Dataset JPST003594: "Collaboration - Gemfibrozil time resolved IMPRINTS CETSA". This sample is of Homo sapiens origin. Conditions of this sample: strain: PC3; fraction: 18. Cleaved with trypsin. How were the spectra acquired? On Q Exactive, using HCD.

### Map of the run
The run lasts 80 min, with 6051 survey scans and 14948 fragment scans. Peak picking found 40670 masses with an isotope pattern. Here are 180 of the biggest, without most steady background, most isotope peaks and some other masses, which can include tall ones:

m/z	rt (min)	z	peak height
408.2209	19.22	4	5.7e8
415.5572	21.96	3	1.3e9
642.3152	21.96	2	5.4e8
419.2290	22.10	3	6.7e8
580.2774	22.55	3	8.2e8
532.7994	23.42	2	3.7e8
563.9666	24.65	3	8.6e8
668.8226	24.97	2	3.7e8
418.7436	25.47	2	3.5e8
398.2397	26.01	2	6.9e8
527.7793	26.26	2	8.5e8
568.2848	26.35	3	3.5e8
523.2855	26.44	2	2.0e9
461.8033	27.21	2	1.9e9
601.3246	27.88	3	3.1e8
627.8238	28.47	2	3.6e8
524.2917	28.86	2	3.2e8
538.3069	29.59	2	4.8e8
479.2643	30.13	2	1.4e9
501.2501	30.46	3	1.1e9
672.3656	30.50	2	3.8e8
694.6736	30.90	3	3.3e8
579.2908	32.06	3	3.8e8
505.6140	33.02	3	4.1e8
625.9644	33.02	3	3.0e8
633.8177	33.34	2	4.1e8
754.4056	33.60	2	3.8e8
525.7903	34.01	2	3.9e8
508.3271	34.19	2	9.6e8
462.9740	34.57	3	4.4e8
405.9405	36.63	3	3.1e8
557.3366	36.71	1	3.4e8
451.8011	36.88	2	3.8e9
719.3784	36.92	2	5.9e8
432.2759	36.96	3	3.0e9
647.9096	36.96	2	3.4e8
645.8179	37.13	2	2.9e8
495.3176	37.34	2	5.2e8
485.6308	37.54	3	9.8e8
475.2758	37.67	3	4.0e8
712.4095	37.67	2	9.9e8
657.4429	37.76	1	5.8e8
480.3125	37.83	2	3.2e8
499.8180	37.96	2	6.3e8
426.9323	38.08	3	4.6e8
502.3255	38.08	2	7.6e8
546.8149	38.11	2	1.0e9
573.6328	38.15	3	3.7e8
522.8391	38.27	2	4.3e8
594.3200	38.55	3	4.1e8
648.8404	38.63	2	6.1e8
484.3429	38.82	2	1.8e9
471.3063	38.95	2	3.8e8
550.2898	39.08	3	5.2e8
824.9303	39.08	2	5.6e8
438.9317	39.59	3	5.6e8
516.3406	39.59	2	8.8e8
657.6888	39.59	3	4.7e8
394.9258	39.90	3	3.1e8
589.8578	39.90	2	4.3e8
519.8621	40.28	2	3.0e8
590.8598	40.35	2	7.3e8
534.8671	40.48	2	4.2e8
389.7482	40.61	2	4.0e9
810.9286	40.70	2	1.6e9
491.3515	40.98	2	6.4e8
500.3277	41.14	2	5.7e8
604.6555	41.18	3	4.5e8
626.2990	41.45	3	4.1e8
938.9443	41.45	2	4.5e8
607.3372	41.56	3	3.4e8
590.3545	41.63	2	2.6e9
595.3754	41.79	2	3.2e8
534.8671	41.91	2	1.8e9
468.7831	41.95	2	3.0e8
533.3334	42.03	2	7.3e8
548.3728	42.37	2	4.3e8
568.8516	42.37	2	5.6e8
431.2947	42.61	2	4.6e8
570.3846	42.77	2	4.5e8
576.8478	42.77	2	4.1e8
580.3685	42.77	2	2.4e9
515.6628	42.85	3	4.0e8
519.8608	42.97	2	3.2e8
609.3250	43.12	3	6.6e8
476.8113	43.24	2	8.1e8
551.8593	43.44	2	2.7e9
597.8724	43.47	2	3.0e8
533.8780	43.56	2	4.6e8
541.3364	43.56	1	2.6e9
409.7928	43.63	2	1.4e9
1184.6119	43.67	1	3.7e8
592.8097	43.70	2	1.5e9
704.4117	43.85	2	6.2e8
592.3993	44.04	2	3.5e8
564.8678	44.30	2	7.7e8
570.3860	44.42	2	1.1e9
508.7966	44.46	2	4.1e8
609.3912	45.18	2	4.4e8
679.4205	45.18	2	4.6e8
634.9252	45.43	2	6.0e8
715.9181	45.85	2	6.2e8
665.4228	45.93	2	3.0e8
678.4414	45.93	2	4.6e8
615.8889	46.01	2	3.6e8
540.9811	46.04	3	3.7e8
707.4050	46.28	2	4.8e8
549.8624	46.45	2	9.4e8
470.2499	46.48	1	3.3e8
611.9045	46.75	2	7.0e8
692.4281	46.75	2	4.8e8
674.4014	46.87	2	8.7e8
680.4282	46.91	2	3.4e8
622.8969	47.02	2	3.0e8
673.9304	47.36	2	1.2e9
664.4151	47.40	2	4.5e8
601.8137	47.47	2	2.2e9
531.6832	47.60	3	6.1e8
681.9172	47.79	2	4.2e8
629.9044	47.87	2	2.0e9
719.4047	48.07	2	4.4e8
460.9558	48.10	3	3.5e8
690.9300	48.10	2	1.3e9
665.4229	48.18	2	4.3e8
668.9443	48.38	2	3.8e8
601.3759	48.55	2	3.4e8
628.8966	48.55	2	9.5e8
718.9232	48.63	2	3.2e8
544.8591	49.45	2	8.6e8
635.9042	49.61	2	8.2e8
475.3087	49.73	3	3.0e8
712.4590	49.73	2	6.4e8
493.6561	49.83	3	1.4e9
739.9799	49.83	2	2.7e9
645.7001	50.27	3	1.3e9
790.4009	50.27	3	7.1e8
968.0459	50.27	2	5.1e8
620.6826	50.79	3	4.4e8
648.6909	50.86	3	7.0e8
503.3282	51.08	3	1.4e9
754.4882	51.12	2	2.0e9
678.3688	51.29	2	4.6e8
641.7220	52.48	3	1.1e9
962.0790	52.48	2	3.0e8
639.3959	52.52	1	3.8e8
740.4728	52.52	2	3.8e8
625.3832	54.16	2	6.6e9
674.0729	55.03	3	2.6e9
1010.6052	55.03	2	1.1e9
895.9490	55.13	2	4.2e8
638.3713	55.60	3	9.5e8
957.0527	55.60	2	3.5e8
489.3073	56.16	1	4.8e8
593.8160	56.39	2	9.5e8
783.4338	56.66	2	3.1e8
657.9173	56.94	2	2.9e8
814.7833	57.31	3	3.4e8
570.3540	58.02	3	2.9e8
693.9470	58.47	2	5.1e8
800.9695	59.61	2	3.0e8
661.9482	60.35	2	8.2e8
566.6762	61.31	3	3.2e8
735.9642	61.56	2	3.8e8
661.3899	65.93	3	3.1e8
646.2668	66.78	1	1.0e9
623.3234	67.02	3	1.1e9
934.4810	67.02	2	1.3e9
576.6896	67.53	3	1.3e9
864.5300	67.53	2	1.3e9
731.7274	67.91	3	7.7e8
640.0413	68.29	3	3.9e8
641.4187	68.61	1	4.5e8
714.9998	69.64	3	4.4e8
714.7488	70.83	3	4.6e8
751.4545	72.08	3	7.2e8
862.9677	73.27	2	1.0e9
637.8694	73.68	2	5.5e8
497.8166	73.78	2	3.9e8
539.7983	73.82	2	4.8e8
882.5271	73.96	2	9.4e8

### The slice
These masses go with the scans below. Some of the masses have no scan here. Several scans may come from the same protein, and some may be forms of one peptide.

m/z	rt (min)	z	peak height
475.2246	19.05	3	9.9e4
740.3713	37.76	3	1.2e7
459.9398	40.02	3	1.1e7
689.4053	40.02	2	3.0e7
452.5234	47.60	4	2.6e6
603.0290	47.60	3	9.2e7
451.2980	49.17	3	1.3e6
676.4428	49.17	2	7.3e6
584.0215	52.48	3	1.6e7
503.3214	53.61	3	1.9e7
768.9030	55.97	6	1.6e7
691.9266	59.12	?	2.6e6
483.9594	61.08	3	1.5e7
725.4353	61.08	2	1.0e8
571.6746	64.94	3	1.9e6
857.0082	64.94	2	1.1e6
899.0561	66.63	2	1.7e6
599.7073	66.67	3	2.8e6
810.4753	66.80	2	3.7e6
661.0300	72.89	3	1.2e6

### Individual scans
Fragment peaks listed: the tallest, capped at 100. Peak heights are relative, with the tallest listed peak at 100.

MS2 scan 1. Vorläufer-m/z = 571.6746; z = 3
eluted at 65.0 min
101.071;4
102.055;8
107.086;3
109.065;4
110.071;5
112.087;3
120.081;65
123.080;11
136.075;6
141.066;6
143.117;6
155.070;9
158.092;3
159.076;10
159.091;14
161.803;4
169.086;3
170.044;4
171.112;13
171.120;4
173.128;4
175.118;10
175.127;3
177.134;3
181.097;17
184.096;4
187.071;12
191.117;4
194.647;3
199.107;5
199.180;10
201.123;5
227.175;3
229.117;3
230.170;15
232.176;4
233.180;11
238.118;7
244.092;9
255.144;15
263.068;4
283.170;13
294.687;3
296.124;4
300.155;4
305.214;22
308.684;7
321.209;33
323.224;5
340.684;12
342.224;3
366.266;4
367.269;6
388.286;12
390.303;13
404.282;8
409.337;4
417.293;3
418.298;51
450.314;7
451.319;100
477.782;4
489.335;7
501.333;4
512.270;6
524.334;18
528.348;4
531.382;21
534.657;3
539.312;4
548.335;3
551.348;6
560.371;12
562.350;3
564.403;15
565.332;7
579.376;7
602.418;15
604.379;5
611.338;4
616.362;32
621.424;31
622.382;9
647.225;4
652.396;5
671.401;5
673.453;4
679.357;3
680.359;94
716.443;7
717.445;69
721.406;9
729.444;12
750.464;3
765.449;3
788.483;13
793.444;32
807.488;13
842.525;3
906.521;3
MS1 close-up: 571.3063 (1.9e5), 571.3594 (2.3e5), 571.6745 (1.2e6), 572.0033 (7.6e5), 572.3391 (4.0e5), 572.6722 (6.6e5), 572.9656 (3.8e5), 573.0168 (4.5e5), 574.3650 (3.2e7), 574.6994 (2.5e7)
Identified fragments: 451.319 [y1], 564.403 [y2], 621.424 [y3], 750.464 [y4], 807.488 [y5], 418.298 [b1], 565.332 [b2], 680.359 [b3], 793.444 [b4], 906.521 [b5], 501.333 [b2-64], 616.362 [b3-64], 729.444 [b4-64], 842.525 [b5-64], 390.303 [a1], 765.449 [a4], 244.092 [int(GEG)], 300.155 [int(LGE)], 102.055 [E immonium], 305.214 [whole tag]
Ranking: {"[TMTpro]-LM[Oxidation]DLLGEGLK[TMTpro]": "confident, 99%"}
Source protein: Arginine--tRNA ligase, cytoplasmic (RARS1, P54136)

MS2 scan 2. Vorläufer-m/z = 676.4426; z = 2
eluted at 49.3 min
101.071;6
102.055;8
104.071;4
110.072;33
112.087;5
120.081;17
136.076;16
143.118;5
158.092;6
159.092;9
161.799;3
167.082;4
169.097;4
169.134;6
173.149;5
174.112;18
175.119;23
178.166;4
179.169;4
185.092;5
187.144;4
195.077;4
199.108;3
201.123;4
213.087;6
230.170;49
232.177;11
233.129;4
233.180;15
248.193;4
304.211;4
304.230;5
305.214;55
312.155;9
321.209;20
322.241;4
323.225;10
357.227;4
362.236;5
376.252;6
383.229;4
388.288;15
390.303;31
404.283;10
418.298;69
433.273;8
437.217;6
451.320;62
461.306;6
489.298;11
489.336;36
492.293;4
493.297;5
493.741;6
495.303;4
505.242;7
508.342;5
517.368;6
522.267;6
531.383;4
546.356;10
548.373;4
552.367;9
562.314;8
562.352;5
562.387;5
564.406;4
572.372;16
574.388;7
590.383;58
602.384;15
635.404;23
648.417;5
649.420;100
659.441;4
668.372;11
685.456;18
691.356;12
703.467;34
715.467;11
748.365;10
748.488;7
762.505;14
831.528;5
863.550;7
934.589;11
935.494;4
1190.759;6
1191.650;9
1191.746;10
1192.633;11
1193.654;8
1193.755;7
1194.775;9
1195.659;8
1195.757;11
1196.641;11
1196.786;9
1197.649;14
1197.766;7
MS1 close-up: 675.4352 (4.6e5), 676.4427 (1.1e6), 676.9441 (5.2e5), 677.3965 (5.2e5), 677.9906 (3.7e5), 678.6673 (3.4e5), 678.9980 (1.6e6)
Identified fragments: 451.320 [y1], 552.367 [y2], 649.420 [y3], 762.505 [y4], 863.550 [y5], 934.589 [y6], 418.298 [b1], 489.336 [b2], 590.383 [b3], 703.467 [b4], 572.372 [b3-18], 685.456 [b4-18], 390.303 [a1], 562.387 [a3], 383.229 [int(ATLP)], 305.214 [whole tag]
Ranking: {"[TMTpro]-LATLPTK[TMTpro]": "confident, 99%"}
Source protein: Phosphatidylinositol 4-kinase beta (PI4KB, Q9UBF8)

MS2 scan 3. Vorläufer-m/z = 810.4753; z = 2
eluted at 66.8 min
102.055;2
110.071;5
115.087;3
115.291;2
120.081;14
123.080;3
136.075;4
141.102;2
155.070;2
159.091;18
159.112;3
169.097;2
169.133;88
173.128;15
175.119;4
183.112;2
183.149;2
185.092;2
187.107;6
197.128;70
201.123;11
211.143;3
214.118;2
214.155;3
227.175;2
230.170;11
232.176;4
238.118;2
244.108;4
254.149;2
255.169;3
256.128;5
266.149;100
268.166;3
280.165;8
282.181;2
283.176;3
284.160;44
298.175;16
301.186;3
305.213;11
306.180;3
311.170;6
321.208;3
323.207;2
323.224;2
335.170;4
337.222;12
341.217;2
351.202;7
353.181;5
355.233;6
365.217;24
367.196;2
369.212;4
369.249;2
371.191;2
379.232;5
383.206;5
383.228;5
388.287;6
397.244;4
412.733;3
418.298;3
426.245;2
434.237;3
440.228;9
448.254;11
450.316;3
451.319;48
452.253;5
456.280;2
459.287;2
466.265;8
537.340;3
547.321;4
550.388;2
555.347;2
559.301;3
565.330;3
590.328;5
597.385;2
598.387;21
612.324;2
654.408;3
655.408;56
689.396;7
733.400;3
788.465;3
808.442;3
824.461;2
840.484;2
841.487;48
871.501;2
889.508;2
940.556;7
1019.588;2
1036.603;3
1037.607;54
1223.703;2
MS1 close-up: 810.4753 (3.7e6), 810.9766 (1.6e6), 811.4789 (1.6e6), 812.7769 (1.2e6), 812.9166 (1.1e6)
Identified fragments: 451.319 [y1], 598.387 [y2], 655.408 [y3], 841.487 [y4], 940.556 [y5], 1037.607 [y6], 1223.703 [y8], 201.123 [b2], 298.175 [b3], 397.244 [b4], 824.461 [y4-17], 183.112 [b2-18], 280.165 [b3-18], 379.232 [b4-18], 466.265 [b5-18], 565.330 [b6-18], 173.128 [a2], 369.249 [a4], 266.149 [int(PVS-18)], 284.160 [int(PVS)], 383.206 [int(PVW)], 383.228 [int(PVSV)], 440.228 [int(PVWG)], 120.081 [F immonium], 159.091 [W immonium], 305.213 [whole tag]
Ranking: {"SLPVSVPVWGFK[TMTpro]": "confident, 99%"}
Source protein: Proline-rich AKT1 substrate 1 (AKT1S1, Q96B36)

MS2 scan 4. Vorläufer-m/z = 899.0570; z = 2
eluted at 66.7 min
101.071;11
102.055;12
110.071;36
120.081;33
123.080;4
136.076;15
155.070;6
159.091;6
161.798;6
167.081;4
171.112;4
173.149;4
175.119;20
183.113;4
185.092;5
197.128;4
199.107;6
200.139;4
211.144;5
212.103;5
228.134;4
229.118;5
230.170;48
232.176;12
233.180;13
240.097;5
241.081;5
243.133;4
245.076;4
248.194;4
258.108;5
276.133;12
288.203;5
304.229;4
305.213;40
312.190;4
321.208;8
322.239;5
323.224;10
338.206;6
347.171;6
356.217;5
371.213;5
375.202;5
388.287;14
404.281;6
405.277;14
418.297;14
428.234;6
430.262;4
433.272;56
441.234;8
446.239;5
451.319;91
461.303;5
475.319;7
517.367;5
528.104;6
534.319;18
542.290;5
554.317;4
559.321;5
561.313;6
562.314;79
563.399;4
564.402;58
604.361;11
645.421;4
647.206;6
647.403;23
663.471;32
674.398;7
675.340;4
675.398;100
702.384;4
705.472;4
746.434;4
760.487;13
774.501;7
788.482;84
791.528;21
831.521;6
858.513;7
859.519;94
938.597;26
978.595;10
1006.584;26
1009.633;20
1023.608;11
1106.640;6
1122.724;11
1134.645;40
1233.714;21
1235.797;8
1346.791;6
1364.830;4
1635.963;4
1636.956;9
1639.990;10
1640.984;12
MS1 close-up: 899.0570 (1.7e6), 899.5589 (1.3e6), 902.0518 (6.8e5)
Identified fragments: 451.319 [y1], 564.402 [y2], 663.471 [y3], 791.528 [y4], 938.597 [y5], 1009.633 [y6], 1122.724 [y7], 1235.797 [y8], 433.272 [b1], 562.314 [b2], 675.398 [b3], 788.482 [b4], 859.519 [b5], 1006.584 [b6], 1134.645 [b7], 1233.714 [b8], 1346.791 [b9], 774.501 [y4-17], 405.277 [a1], 534.319 [a2], 647.403 [a3], 760.487 [a4], 831.521 [a5], 978.595 [a6], 200.139 [int(QV-28)], 228.134 [int(QV)], 243.133 [int(EL)], 276.133 [int(FQ)], 338.206 [int(ELL-18)], 347.171 [int(AFQ)], 356.217 [int(ELL)], 375.202 [int(FQV)], 446.239 [int(AFQV)], 101.071 [Q immonium], 102.055 [E immonium], 120.081 [F immonium], 305.213 [whole tag]
Ranking: {"[TMTpro]-QELLAFQVLK[TMTpro]": "confident, 99%"}
Source protein: Phosphatidylinositol 4-kinase beta (PI4KB, Q9UBF8)

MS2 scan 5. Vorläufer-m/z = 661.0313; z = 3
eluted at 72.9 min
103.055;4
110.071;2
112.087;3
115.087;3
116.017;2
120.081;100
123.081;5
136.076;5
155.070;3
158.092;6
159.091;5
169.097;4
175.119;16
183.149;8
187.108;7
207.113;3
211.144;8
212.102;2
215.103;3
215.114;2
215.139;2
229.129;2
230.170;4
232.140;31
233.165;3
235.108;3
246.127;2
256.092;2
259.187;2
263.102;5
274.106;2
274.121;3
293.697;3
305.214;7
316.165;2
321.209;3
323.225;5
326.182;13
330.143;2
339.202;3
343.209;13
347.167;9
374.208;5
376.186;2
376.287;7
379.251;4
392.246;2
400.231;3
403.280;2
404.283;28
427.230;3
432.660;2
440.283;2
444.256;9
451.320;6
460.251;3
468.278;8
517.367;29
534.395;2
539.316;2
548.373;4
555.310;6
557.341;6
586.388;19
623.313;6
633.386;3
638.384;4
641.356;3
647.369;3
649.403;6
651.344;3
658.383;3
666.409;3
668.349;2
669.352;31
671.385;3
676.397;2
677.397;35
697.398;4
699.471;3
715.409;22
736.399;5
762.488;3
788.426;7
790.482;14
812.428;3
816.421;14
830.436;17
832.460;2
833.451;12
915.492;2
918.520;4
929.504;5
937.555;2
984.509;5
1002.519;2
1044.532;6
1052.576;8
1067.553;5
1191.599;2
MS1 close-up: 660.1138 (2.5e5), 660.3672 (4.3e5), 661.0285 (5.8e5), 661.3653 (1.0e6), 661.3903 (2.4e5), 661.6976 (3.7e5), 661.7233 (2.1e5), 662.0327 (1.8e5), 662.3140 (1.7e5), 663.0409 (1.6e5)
Identified fragments: 175.119 [y1], 343.209 [y3], 444.256 [y4], 557.341 [y5], 658.383 [y6], 715.409 [y7], 830.436 [y8], 929.504 [y9], 1044.532 [y10], 1191.599 [y11], 404.283 [b1], 517.367 [b2], 677.397 [b3], 790.482 [b4], 937.555 [b5], 1052.576 [b6], 158.092 [y1-17], 229.129 [y2-17], 326.182 [y3-17], 427.230 [y4-17], 641.356 [y6-17], 697.398 [y7-18], 812.428 [y8-18], 376.287 [a1], 649.403 [a3], 762.488 [a4], 169.097 [int(PA)], 187.108 [int(DV-28)], 215.103 [int(DV)], 215.139 [int(TL)], 235.108 [int(FD-28)], 246.127 [int(LC[Carbamidomethyl]-28)], 256.092 [int(DGT-18)], 263.102 [int(FD)], 274.106 [int(DGT)], 274.121 [int(LC[Carbamidomethyl])], 376.186 [int(LFD)], 112.087 [R-17 immonium], 120.081 [F immonium], 305.214 [whole tag]
Ranking: {"[TMTpro]-VLC[Carbamidomethyl]LFDVDGTLTPAR": "confident, 99%"}
Source protein: Phosphomannomutase 1 (PMM1, Q92871)

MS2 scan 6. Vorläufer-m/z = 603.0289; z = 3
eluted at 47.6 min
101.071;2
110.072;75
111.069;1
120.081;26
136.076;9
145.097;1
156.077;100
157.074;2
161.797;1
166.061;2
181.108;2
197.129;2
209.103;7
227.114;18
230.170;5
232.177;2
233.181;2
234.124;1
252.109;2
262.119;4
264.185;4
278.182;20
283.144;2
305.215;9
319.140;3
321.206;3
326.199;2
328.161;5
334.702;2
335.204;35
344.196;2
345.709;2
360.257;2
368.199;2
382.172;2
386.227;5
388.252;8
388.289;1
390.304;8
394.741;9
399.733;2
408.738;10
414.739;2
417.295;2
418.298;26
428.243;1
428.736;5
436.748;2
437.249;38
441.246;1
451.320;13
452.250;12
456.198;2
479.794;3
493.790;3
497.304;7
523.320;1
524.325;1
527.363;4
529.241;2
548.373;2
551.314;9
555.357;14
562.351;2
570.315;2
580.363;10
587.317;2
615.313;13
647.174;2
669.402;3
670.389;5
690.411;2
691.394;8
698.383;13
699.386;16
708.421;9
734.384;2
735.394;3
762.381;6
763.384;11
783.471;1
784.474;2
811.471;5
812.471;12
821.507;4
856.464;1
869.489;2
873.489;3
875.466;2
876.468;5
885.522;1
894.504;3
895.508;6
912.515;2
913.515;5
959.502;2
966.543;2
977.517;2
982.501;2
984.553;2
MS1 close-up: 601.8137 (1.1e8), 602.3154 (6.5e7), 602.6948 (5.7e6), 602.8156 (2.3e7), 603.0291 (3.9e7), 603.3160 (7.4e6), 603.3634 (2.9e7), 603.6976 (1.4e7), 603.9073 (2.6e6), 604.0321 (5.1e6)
Identified fragments: 451.320 [y1], 580.363 [y2], 708.421 [y3], 821.507 [y4], 418.298 [b1], 555.357 [b2], 278.182 [b2^2+], 669.402 [b3], 335.204 [b3^2+], 408.738 [b4^2+], 873.489 [b5], 437.249 [b5^2+], 493.790 [b6^2+], 562.351 [y2-18], 690.411 [y3-18], 691.394 [y3-17], 345.709 [y3-18^2+], 326.199 [b3-18^2+], 399.733 [b4-18^2+], 856.464 [b5-17], 428.243 [b5-18^2+], 428.736 [b5-17^2+], 390.304 [a1], 527.363 [a2], 234.124 [int(NF-28)], 252.109 [int(HN)], 262.119 [int(NF)], 319.140 [int(NFG)], 456.198 [int(HNFG)], 101.071 [Q immonium], 110.072 [H immonium], 120.081 [F immonium], 305.215 [whole tag]
Ranking: {"[TMTpro]-IHNFGLIQEK[TMTpro]": "confident, 99%"}
Source protein: Very long-chain specific acyl-CoA dehydrogenase, mitochondrial (ACADVL, P49748)

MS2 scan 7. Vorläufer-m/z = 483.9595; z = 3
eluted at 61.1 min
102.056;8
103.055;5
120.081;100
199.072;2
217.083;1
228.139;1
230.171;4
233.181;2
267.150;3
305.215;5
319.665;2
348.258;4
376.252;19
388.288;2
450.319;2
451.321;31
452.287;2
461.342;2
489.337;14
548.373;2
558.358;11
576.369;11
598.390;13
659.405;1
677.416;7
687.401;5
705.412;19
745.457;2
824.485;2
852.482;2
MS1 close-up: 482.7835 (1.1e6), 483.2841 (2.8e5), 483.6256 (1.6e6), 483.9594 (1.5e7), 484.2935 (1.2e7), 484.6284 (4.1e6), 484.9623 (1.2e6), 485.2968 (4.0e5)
Identified fragments: 451.321 [y1], 598.390 [y2], 745.457 [y3], 376.252 [b1], 489.337 [b2], 576.369 [b3], 705.412 [b4], 852.482 [b5], 558.358 [b3-18], 687.401 [b4-18], 348.258 [a1], 461.342 [a2], 548.373 [a3], 677.416 [a4], 824.485 [a5], 199.072 [int(SE-18)], 217.083 [int(SE)], 102.056 [E immonium], 120.081 [F immonium], 305.215 [whole tag]
Ranking: {"[TMTpro]-ALSEFFK[TMTpro]": "confident, 99%"}
Source protein: Isoform 8 of Filamin-B (FLNB, O75369-8)

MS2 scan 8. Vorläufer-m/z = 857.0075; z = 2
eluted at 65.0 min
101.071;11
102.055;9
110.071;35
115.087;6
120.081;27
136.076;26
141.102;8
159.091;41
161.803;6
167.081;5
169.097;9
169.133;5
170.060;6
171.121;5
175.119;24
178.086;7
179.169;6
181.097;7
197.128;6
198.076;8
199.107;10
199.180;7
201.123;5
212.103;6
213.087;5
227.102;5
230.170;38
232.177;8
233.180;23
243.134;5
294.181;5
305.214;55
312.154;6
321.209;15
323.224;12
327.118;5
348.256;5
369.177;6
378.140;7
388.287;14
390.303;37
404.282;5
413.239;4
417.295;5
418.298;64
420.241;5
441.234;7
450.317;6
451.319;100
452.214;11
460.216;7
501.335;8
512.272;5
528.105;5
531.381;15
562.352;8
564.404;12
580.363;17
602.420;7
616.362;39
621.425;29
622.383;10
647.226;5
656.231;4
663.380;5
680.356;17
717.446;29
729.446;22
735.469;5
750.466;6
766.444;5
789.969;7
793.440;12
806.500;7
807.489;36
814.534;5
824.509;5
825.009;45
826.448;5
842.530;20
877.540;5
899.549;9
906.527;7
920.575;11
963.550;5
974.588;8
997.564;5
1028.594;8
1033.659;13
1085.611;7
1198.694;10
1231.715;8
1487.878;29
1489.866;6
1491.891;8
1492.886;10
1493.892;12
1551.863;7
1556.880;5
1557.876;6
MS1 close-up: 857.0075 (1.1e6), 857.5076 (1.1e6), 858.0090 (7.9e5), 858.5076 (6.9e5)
Same neutral mass as scan 1, in a different charge state and at about the same time. Shared peaks include scan 1's b3, b4, b5, y1, y2, y3, y4 and y5.
Identified fragments: 451.319 [y1], 564.404 [y2], 621.425 [y3], 750.466 [y4], 807.489 [y5], 920.575 [y6], 1033.659 [y7], 418.298 [b1], 680.356 [b3], 793.440 [b4], 906.527 [b5], 963.550 [b6], 1231.715 [y9-64], 501.335 [b2-64], 616.362 [b3-64], 729.446 [b4-64], 842.530 [b5-64], 899.549 [b6-64], 1028.594 [b7-64], 1085.611 [b8-64], 1198.694 [b9-64], 390.303 [a1], 825.009 [prec-64^2+], 413.239 [int(LLGE)], 102.055 [E immonium], 305.214 [whole tag]
Ranking: {"[TMTpro]-LM[Oxidation]DLLGEGLK[TMTpro]": "confident, 99%"}
Source protein: Arginine--tRNA ligase, cytoplasmic (RARS1, P54136)

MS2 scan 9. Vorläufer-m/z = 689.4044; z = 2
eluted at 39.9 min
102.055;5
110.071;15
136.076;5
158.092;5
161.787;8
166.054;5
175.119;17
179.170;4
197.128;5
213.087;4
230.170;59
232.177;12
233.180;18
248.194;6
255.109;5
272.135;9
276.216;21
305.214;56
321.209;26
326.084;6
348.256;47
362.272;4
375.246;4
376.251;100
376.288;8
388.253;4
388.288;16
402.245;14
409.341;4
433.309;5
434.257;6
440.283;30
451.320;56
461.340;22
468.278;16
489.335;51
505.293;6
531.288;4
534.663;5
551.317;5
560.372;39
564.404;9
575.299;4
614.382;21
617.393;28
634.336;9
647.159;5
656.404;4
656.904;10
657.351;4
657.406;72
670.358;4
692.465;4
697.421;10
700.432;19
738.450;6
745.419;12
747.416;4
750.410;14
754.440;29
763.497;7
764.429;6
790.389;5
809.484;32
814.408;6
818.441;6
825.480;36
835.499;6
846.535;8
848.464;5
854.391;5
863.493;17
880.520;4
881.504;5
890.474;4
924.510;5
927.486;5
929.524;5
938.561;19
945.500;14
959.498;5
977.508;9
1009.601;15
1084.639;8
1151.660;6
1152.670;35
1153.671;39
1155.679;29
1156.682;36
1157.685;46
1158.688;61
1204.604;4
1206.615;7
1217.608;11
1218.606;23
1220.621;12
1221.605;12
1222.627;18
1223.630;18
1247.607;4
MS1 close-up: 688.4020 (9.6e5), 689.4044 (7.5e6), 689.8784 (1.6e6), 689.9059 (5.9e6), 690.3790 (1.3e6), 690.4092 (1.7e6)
Identified fragments: 451.320 [y1], 614.382 [y2], 818.441 [y4], 376.251 [b1], 489.335 [b2], 560.372 [b3], 617.393 [b4], 764.429 [b5], 927.486 [b6], 433.309 [y1-18], 697.421 [y3-64], 754.440 [y4-64], 825.480 [y5-64], 938.561 [y6-64], 700.432 [b5-64], 863.493 [b6-64], 348.256 [a1], 461.340 [a2], 657.406 [prec-64^2+], 136.076 [Y immonium], 305.214 [whole tag]
Ranking: {"[TMTpro]-AIAGM[Oxidation]YK[TMTpro]": "leaning, 80%", "[TMTpro]-ALAM[Oxidation]GYK[TMTpro]": "doubtful, 20%"}
Different peptides fit this precursor.
Source protein: Protein PRRC1 (PRRC1, Q96M27), if the peptide is right

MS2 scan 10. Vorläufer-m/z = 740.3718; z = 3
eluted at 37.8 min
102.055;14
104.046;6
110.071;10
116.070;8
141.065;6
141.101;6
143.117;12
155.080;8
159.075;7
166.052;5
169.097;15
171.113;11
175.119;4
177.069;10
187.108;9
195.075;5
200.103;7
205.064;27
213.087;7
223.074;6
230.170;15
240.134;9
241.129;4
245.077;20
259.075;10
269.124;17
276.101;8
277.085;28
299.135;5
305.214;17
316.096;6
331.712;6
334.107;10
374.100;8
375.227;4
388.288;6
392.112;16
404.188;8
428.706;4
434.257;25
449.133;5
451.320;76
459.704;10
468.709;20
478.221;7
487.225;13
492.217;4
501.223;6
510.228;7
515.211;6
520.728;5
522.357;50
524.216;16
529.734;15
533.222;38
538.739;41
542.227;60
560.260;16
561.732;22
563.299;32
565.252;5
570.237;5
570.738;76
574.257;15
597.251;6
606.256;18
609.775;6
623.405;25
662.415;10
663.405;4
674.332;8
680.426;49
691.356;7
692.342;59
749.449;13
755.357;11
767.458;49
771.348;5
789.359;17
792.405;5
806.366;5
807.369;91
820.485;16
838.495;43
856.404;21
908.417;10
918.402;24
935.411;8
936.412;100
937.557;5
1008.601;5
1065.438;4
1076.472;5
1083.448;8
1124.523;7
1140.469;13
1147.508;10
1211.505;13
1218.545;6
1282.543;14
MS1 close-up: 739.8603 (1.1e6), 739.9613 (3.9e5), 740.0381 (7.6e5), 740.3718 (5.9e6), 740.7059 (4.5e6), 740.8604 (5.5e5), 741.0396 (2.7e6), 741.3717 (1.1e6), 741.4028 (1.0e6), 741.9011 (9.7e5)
Identified fragments: 451.320 [y1], 522.357 [y2], 623.405 [y3], 680.426 [y4], 767.458 [y5], 838.495 [y6], 937.557 [y7], 1008.601 [y8], 434.257 [b1], 563.299 [b2], 692.342 [b3], 807.369 [b4], 936.412 [b5], 1083.448 [b6], 1140.469 [b7], 1211.505 [b8], 1282.543 [b9], 662.415 [y4-18], 663.405 [y4-17], 331.712 [y4-18^2+], 749.449 [y5-18], 375.227 [y5-18^2+], 820.485 [y6-18], 674.332 [b3-18], 789.359 [b4-18], 918.402 [b5-18], 1065.438 [b6-18], 1076.472 [b7-64], 1147.508 [b8-64], 1218.545 [b9-64], 908.417 [a5], 141.065 [int(AS-18)], 143.117 [int(AV-28)], 159.075 [int(AS)], 171.113 [int(AV)], 177.069 [int(M[Oxidation]G-28)], 200.103 [int(GAA)], 205.064 [int(M[Oxidation]G)], 245.077 [int(ED)], 259.075 [int(EM[Oxidation]-18)], 276.101 [int(M[Oxidation]GA)], 277.085 [int(EM[Oxidation])], 316.096 [int(EM[Oxidation]G-18)], 334.107 [int(EM[Oxidation]G)], 374.100 [int(DEM[Oxidation]-18)], 392.112 [int(DEM[Oxidation])], 449.133 [int(DEM[Oxidation]G)], 102.055 [E immonium], 305.214 [whole tag]
Ranking: {"[TMTpro]-EEEDEM[Oxidation]GAAVASGTAK[TMTpro]": "confident, 99%"}
Source protein: Phosphatidylinositol 4-kinase beta (PI4KB, Q9UBF8)

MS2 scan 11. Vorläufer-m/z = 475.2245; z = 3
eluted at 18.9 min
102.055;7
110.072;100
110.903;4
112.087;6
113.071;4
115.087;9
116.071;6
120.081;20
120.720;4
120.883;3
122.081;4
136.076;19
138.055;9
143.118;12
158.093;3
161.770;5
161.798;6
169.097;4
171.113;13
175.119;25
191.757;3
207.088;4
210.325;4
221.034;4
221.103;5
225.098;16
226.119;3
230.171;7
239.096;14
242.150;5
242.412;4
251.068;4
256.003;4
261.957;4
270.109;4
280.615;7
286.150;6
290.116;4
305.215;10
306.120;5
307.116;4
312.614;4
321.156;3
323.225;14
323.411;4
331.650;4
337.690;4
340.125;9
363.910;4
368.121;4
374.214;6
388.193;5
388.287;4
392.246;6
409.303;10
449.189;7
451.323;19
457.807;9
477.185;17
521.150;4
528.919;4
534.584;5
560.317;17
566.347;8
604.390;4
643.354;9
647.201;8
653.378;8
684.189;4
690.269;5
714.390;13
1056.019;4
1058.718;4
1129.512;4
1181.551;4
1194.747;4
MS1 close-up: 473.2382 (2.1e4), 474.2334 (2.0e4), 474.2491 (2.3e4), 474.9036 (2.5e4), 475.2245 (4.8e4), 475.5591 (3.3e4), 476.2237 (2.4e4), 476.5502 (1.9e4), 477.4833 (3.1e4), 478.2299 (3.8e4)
Identified fragments: 451.323 [y1], 566.347 [y2], 653.378 [y3], 225.098 [b2], 340.125 [b3], 477.185 [b4], 239.096 [b4^2+], 312.614 [b5^2+], 1181.551 [y7-18], 207.088 [b2-18], 449.189 [a4], 110.072 [H immonium], 120.081 [F immonium], 305.215 [whole tag]
Ranking: {"HSDHM[Oxidation]FSDK[TMTpro]": "confident, 99%"}
Source protein: AMP deaminase 3 (AMPD3, Q01432)

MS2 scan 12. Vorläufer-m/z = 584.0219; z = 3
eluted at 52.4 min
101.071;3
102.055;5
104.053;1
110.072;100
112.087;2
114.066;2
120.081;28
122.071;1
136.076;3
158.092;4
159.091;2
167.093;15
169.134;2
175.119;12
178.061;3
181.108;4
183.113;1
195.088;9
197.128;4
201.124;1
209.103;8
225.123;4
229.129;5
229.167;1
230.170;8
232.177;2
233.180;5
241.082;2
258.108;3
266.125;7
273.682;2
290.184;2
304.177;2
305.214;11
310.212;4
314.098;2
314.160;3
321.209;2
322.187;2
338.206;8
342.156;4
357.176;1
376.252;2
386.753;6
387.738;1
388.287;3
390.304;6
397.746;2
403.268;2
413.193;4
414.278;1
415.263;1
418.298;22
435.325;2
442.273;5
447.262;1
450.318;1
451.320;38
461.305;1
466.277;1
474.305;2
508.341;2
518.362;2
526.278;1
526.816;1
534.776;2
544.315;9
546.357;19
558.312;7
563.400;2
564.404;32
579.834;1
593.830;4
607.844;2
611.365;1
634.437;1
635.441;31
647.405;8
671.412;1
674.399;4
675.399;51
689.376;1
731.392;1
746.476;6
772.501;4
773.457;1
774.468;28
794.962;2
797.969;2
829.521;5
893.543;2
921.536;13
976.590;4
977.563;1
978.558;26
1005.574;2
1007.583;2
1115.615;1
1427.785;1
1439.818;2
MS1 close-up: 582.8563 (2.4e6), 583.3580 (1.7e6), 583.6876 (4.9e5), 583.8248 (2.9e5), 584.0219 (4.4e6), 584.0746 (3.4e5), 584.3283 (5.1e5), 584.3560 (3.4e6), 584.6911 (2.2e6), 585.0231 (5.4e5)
Identified fragments: 451.320 [y1], 564.404 [y2], 635.441 [y3], 772.501 [y4], 386.753 [y4^2+], 829.521 [y5], 415.263 [y5^2+], 976.590 [y6], 418.298 [b1], 546.357 [b2], 675.399 [b3], 774.468 [b4], 921.536 [b5], 978.558 [b6], 1115.615 [b7], 558.312 [b7^2+], 593.830 [b8^2+], 390.304 [a1], 518.362 [a2], 647.405 [a3], 746.476 [a4], 893.543 [a5], 167.093 [int(GH-28)], 181.108 [int(HA-28)], 195.088 [int(GH)], 209.103 [int(HA)], 258.108 [int(QE)], 266.125 [int(GHA)], 322.187 [int(HAI)], 342.156 [int(FGH)], 357.176 [int(QEV)], 413.193 [int(FGHA)], 101.071 [Q immonium], 102.055 [E immonium], 110.072 [H immonium], 120.081 [F immonium], 305.214 [whole tag]
Ranking: {"[TMTpro]-LQEVFGHAIK[TMTpro]": "confident, 99%"}
Source protein: Arginine--tRNA ligase, cytoplasmic (RARS1, P54136)

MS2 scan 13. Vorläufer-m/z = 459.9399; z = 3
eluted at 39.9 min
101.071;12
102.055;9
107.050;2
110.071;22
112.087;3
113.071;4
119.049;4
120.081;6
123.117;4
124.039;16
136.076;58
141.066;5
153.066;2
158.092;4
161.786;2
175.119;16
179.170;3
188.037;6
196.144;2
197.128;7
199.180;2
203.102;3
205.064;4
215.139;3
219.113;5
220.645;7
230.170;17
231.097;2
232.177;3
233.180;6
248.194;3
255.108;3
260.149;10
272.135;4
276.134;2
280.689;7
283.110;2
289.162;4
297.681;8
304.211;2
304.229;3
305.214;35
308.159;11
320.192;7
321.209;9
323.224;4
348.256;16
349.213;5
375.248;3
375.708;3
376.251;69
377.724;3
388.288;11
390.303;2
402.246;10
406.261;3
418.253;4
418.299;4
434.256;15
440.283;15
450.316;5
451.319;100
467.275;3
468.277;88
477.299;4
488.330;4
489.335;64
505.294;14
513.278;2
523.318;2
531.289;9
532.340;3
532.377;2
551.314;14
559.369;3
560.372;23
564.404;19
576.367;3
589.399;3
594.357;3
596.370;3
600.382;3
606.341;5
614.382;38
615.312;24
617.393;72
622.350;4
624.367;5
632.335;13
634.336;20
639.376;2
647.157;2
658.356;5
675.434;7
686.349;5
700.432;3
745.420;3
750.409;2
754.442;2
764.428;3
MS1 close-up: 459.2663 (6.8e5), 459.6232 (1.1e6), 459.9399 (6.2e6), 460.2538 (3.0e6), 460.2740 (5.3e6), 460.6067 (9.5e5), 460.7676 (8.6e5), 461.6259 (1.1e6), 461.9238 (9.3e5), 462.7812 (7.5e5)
Identified fragments: 451.319 [y1], 614.382 [y2], 376.251 [b1], 489.335 [b2], 560.372 [b3], 617.393 [b4], 764.428 [b5], 596.370 [y2-18], 754.442 [y4-64], 700.432 [b5-64], 348.256 [a1], 532.377 [a3], 589.399 [a4], 205.064 [int(GM[Oxidation])], 136.076 [Y immonium], 305.214 [whole tag]
Ranking: {"[TMTpro]-AIAGM[Oxidation]YK[TMTpro]": "confident, 98%"}
Source protein: Protein PRRC1 (PRRC1, Q96M27)

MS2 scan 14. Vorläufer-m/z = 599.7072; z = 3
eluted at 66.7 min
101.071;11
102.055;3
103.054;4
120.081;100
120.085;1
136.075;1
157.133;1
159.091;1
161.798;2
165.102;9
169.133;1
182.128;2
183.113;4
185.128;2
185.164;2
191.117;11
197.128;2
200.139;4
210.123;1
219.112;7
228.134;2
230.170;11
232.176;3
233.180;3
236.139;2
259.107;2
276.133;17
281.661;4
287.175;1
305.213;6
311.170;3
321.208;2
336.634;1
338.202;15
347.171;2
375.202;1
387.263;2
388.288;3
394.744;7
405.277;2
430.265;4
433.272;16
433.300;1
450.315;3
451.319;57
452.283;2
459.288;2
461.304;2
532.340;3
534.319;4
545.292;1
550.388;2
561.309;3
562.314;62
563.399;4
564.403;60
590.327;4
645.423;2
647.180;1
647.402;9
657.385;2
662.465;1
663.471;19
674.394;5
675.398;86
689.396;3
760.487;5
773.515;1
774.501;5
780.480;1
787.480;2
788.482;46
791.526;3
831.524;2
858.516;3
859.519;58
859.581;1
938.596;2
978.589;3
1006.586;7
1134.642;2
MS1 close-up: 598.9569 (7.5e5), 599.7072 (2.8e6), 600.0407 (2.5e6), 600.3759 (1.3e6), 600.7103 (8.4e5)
The same neutral mass as scan 4, at another charge and at about the same time. Shared peaks include scan 4's b5, b6, b7, y1, y2, y3, y4 and y5.
Identified fragments: 451.319 [y1], 564.403 [y2], 663.471 [y3], 791.526 [y4], 938.596 [y5], 433.272 [b1], 562.314 [b2], 675.398 [b3], 788.482 [b4], 859.519 [b5], 1006.586 [b6], 1134.642 [b7], 773.515 [y4-18], 774.501 [y4-17], 545.292 [b2-17], 657.385 [b3-18], 405.277 [a1], 534.319 [a2], 647.402 [a3], 760.487 [a4], 831.524 [a5], 978.589 [a6], 157.133 [int(LA-28)], 185.128 [int(LA)], 191.117 [int(AF-28)], 200.139 [int(QV-28)], 219.112 [int(AF)], 228.134 [int(QV)], 276.133 [int(FQ)], 347.171 [int(AFQ)], 375.202 [int(FQV)], 101.071 [Q immonium], 102.055 [E immonium], 120.081 [F immonium], 305.213 [whole tag]
Ranking: {"[TMTpro]-QELLAFQVLK[TMTpro]": "confident, 99%"}
Source protein: Phosphatidylinositol 4-kinase beta (PI4KB, Q9UBF8)

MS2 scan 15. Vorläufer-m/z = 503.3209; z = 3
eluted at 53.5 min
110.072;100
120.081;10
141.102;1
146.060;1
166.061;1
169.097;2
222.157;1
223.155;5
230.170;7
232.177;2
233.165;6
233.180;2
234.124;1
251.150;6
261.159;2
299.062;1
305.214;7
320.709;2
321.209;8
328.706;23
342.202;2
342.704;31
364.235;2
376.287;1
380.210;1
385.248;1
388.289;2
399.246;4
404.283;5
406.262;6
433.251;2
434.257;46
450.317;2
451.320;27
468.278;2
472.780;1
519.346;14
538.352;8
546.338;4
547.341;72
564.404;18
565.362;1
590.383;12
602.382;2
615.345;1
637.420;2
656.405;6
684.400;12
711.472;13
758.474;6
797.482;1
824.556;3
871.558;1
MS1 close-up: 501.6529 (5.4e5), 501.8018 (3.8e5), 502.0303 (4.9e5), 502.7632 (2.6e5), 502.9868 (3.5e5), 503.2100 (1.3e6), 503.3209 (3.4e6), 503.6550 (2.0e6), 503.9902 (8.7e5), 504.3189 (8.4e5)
Identified fragments: 451.320 [y1], 564.404 [y2], 711.472 [y3], 824.556 [y4], 321.209 [y5^3+], 434.257 [b1], 547.341 [b2], 684.400 [b3], 342.704 [b3^2+], 797.482 [b4], 399.246 [b4^2+], 472.780 [b5^2+], 406.262 [a1], 519.346 [a2], 656.405 [a3], 223.155 [int(LH-28)], 233.165 [int(LF-28)], 251.150 [int(LH)], 261.159 [int(LF)], 364.235 [int(LHL)], 110.072 [H immonium], 120.081 [F immonium], 305.214 [whole tag]
Ranking: {"[TMTpro]-ELHLFLK[TMTpro]": "confident, 99%"}
Source protein: AMP deaminase 3 (AMPD3, Q01432)

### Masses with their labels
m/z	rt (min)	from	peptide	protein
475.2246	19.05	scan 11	HSDHM[Oxidation]FSDK[TMTpro]	AMPD3
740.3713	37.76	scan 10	[TMTpro]-EEEDEM[Oxidation]GAAVASGTAK[TMTpro]	PI4KB
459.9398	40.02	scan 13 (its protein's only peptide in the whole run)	[TMTpro]-AIAGM[Oxidation]YK[TMTpro]	PRRC1 (rests on one peptide)
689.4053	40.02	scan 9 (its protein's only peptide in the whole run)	[TMTpro]-AIAGM[Oxidation]YK[TMTpro] (uncertain)	PRRC1, if the peptide is right (rests on one peptide)
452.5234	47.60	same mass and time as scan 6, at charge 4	[TMTpro]-IHNFGLIQEK[TMTpro]	ACADVL
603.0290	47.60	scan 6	[TMTpro]-IHNFGLIQEK[TMTpro]	ACADVL
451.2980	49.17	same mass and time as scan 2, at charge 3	[TMTpro]-LATLPTK[TMTpro]	PI4KB
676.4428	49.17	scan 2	[TMTpro]-LATLPTK[TMTpro]	PI4KB
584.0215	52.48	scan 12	[TMTpro]-LQEVFGHAIK[TMTpro]	RARS1
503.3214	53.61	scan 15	[TMTpro]-ELHLFLK[TMTpro]	AMPD3
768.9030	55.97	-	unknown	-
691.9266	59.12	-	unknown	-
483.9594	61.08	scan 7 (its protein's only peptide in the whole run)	[TMTpro]-ALSEFFK[TMTpro]	FLNB (rests on one peptide)
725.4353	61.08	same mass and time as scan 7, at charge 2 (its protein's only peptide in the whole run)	[TMTpro]-ALSEFFK[TMTpro]	FLNB (rests on one peptide)
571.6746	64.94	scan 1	[TMTpro]-LM[Oxidation]DLLGEGLK[TMTpro]	RARS1
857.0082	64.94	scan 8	[TMTpro]-LM[Oxidation]DLLGEGLK[TMTpro]	RARS1
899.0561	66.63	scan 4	[TMTpro]-QELLAFQVLK[TMTpro]	PI4KB
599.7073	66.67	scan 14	[TMTpro]-QELLAFQVLK[TMTpro]	PI4KB
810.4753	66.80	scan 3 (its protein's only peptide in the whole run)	SLPVSVPVWGFK[TMTpro]	AKT1S1 (rests on one peptide)
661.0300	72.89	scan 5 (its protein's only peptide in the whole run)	[TMTpro]-VLC[Carbamidomethyl]LFDVDGTLTPAR	PMM1 (rests on one peptide)

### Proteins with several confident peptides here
- Scans 1, 8 and 12: 2 peptides of Arginine--tRNA ligase, cytoplasmic (RARS1, P54136). These scans cover residues 80-89 and 462-471 of its 660 residues.
- Scans 2, 4, 10 and 14: 3 peptides of Phosphatidylinositol 4-kinase beta (PI4KB, Q9UBF8). These scans cover residues 99-114, 339-345 and 571-580 of its 816 residues.
- Scans 11 and 15: 2 peptides of AMP deaminase 3 (AMPD3, Q01432). These scans cover residues 512-518 and 532-540 of its 767 residues.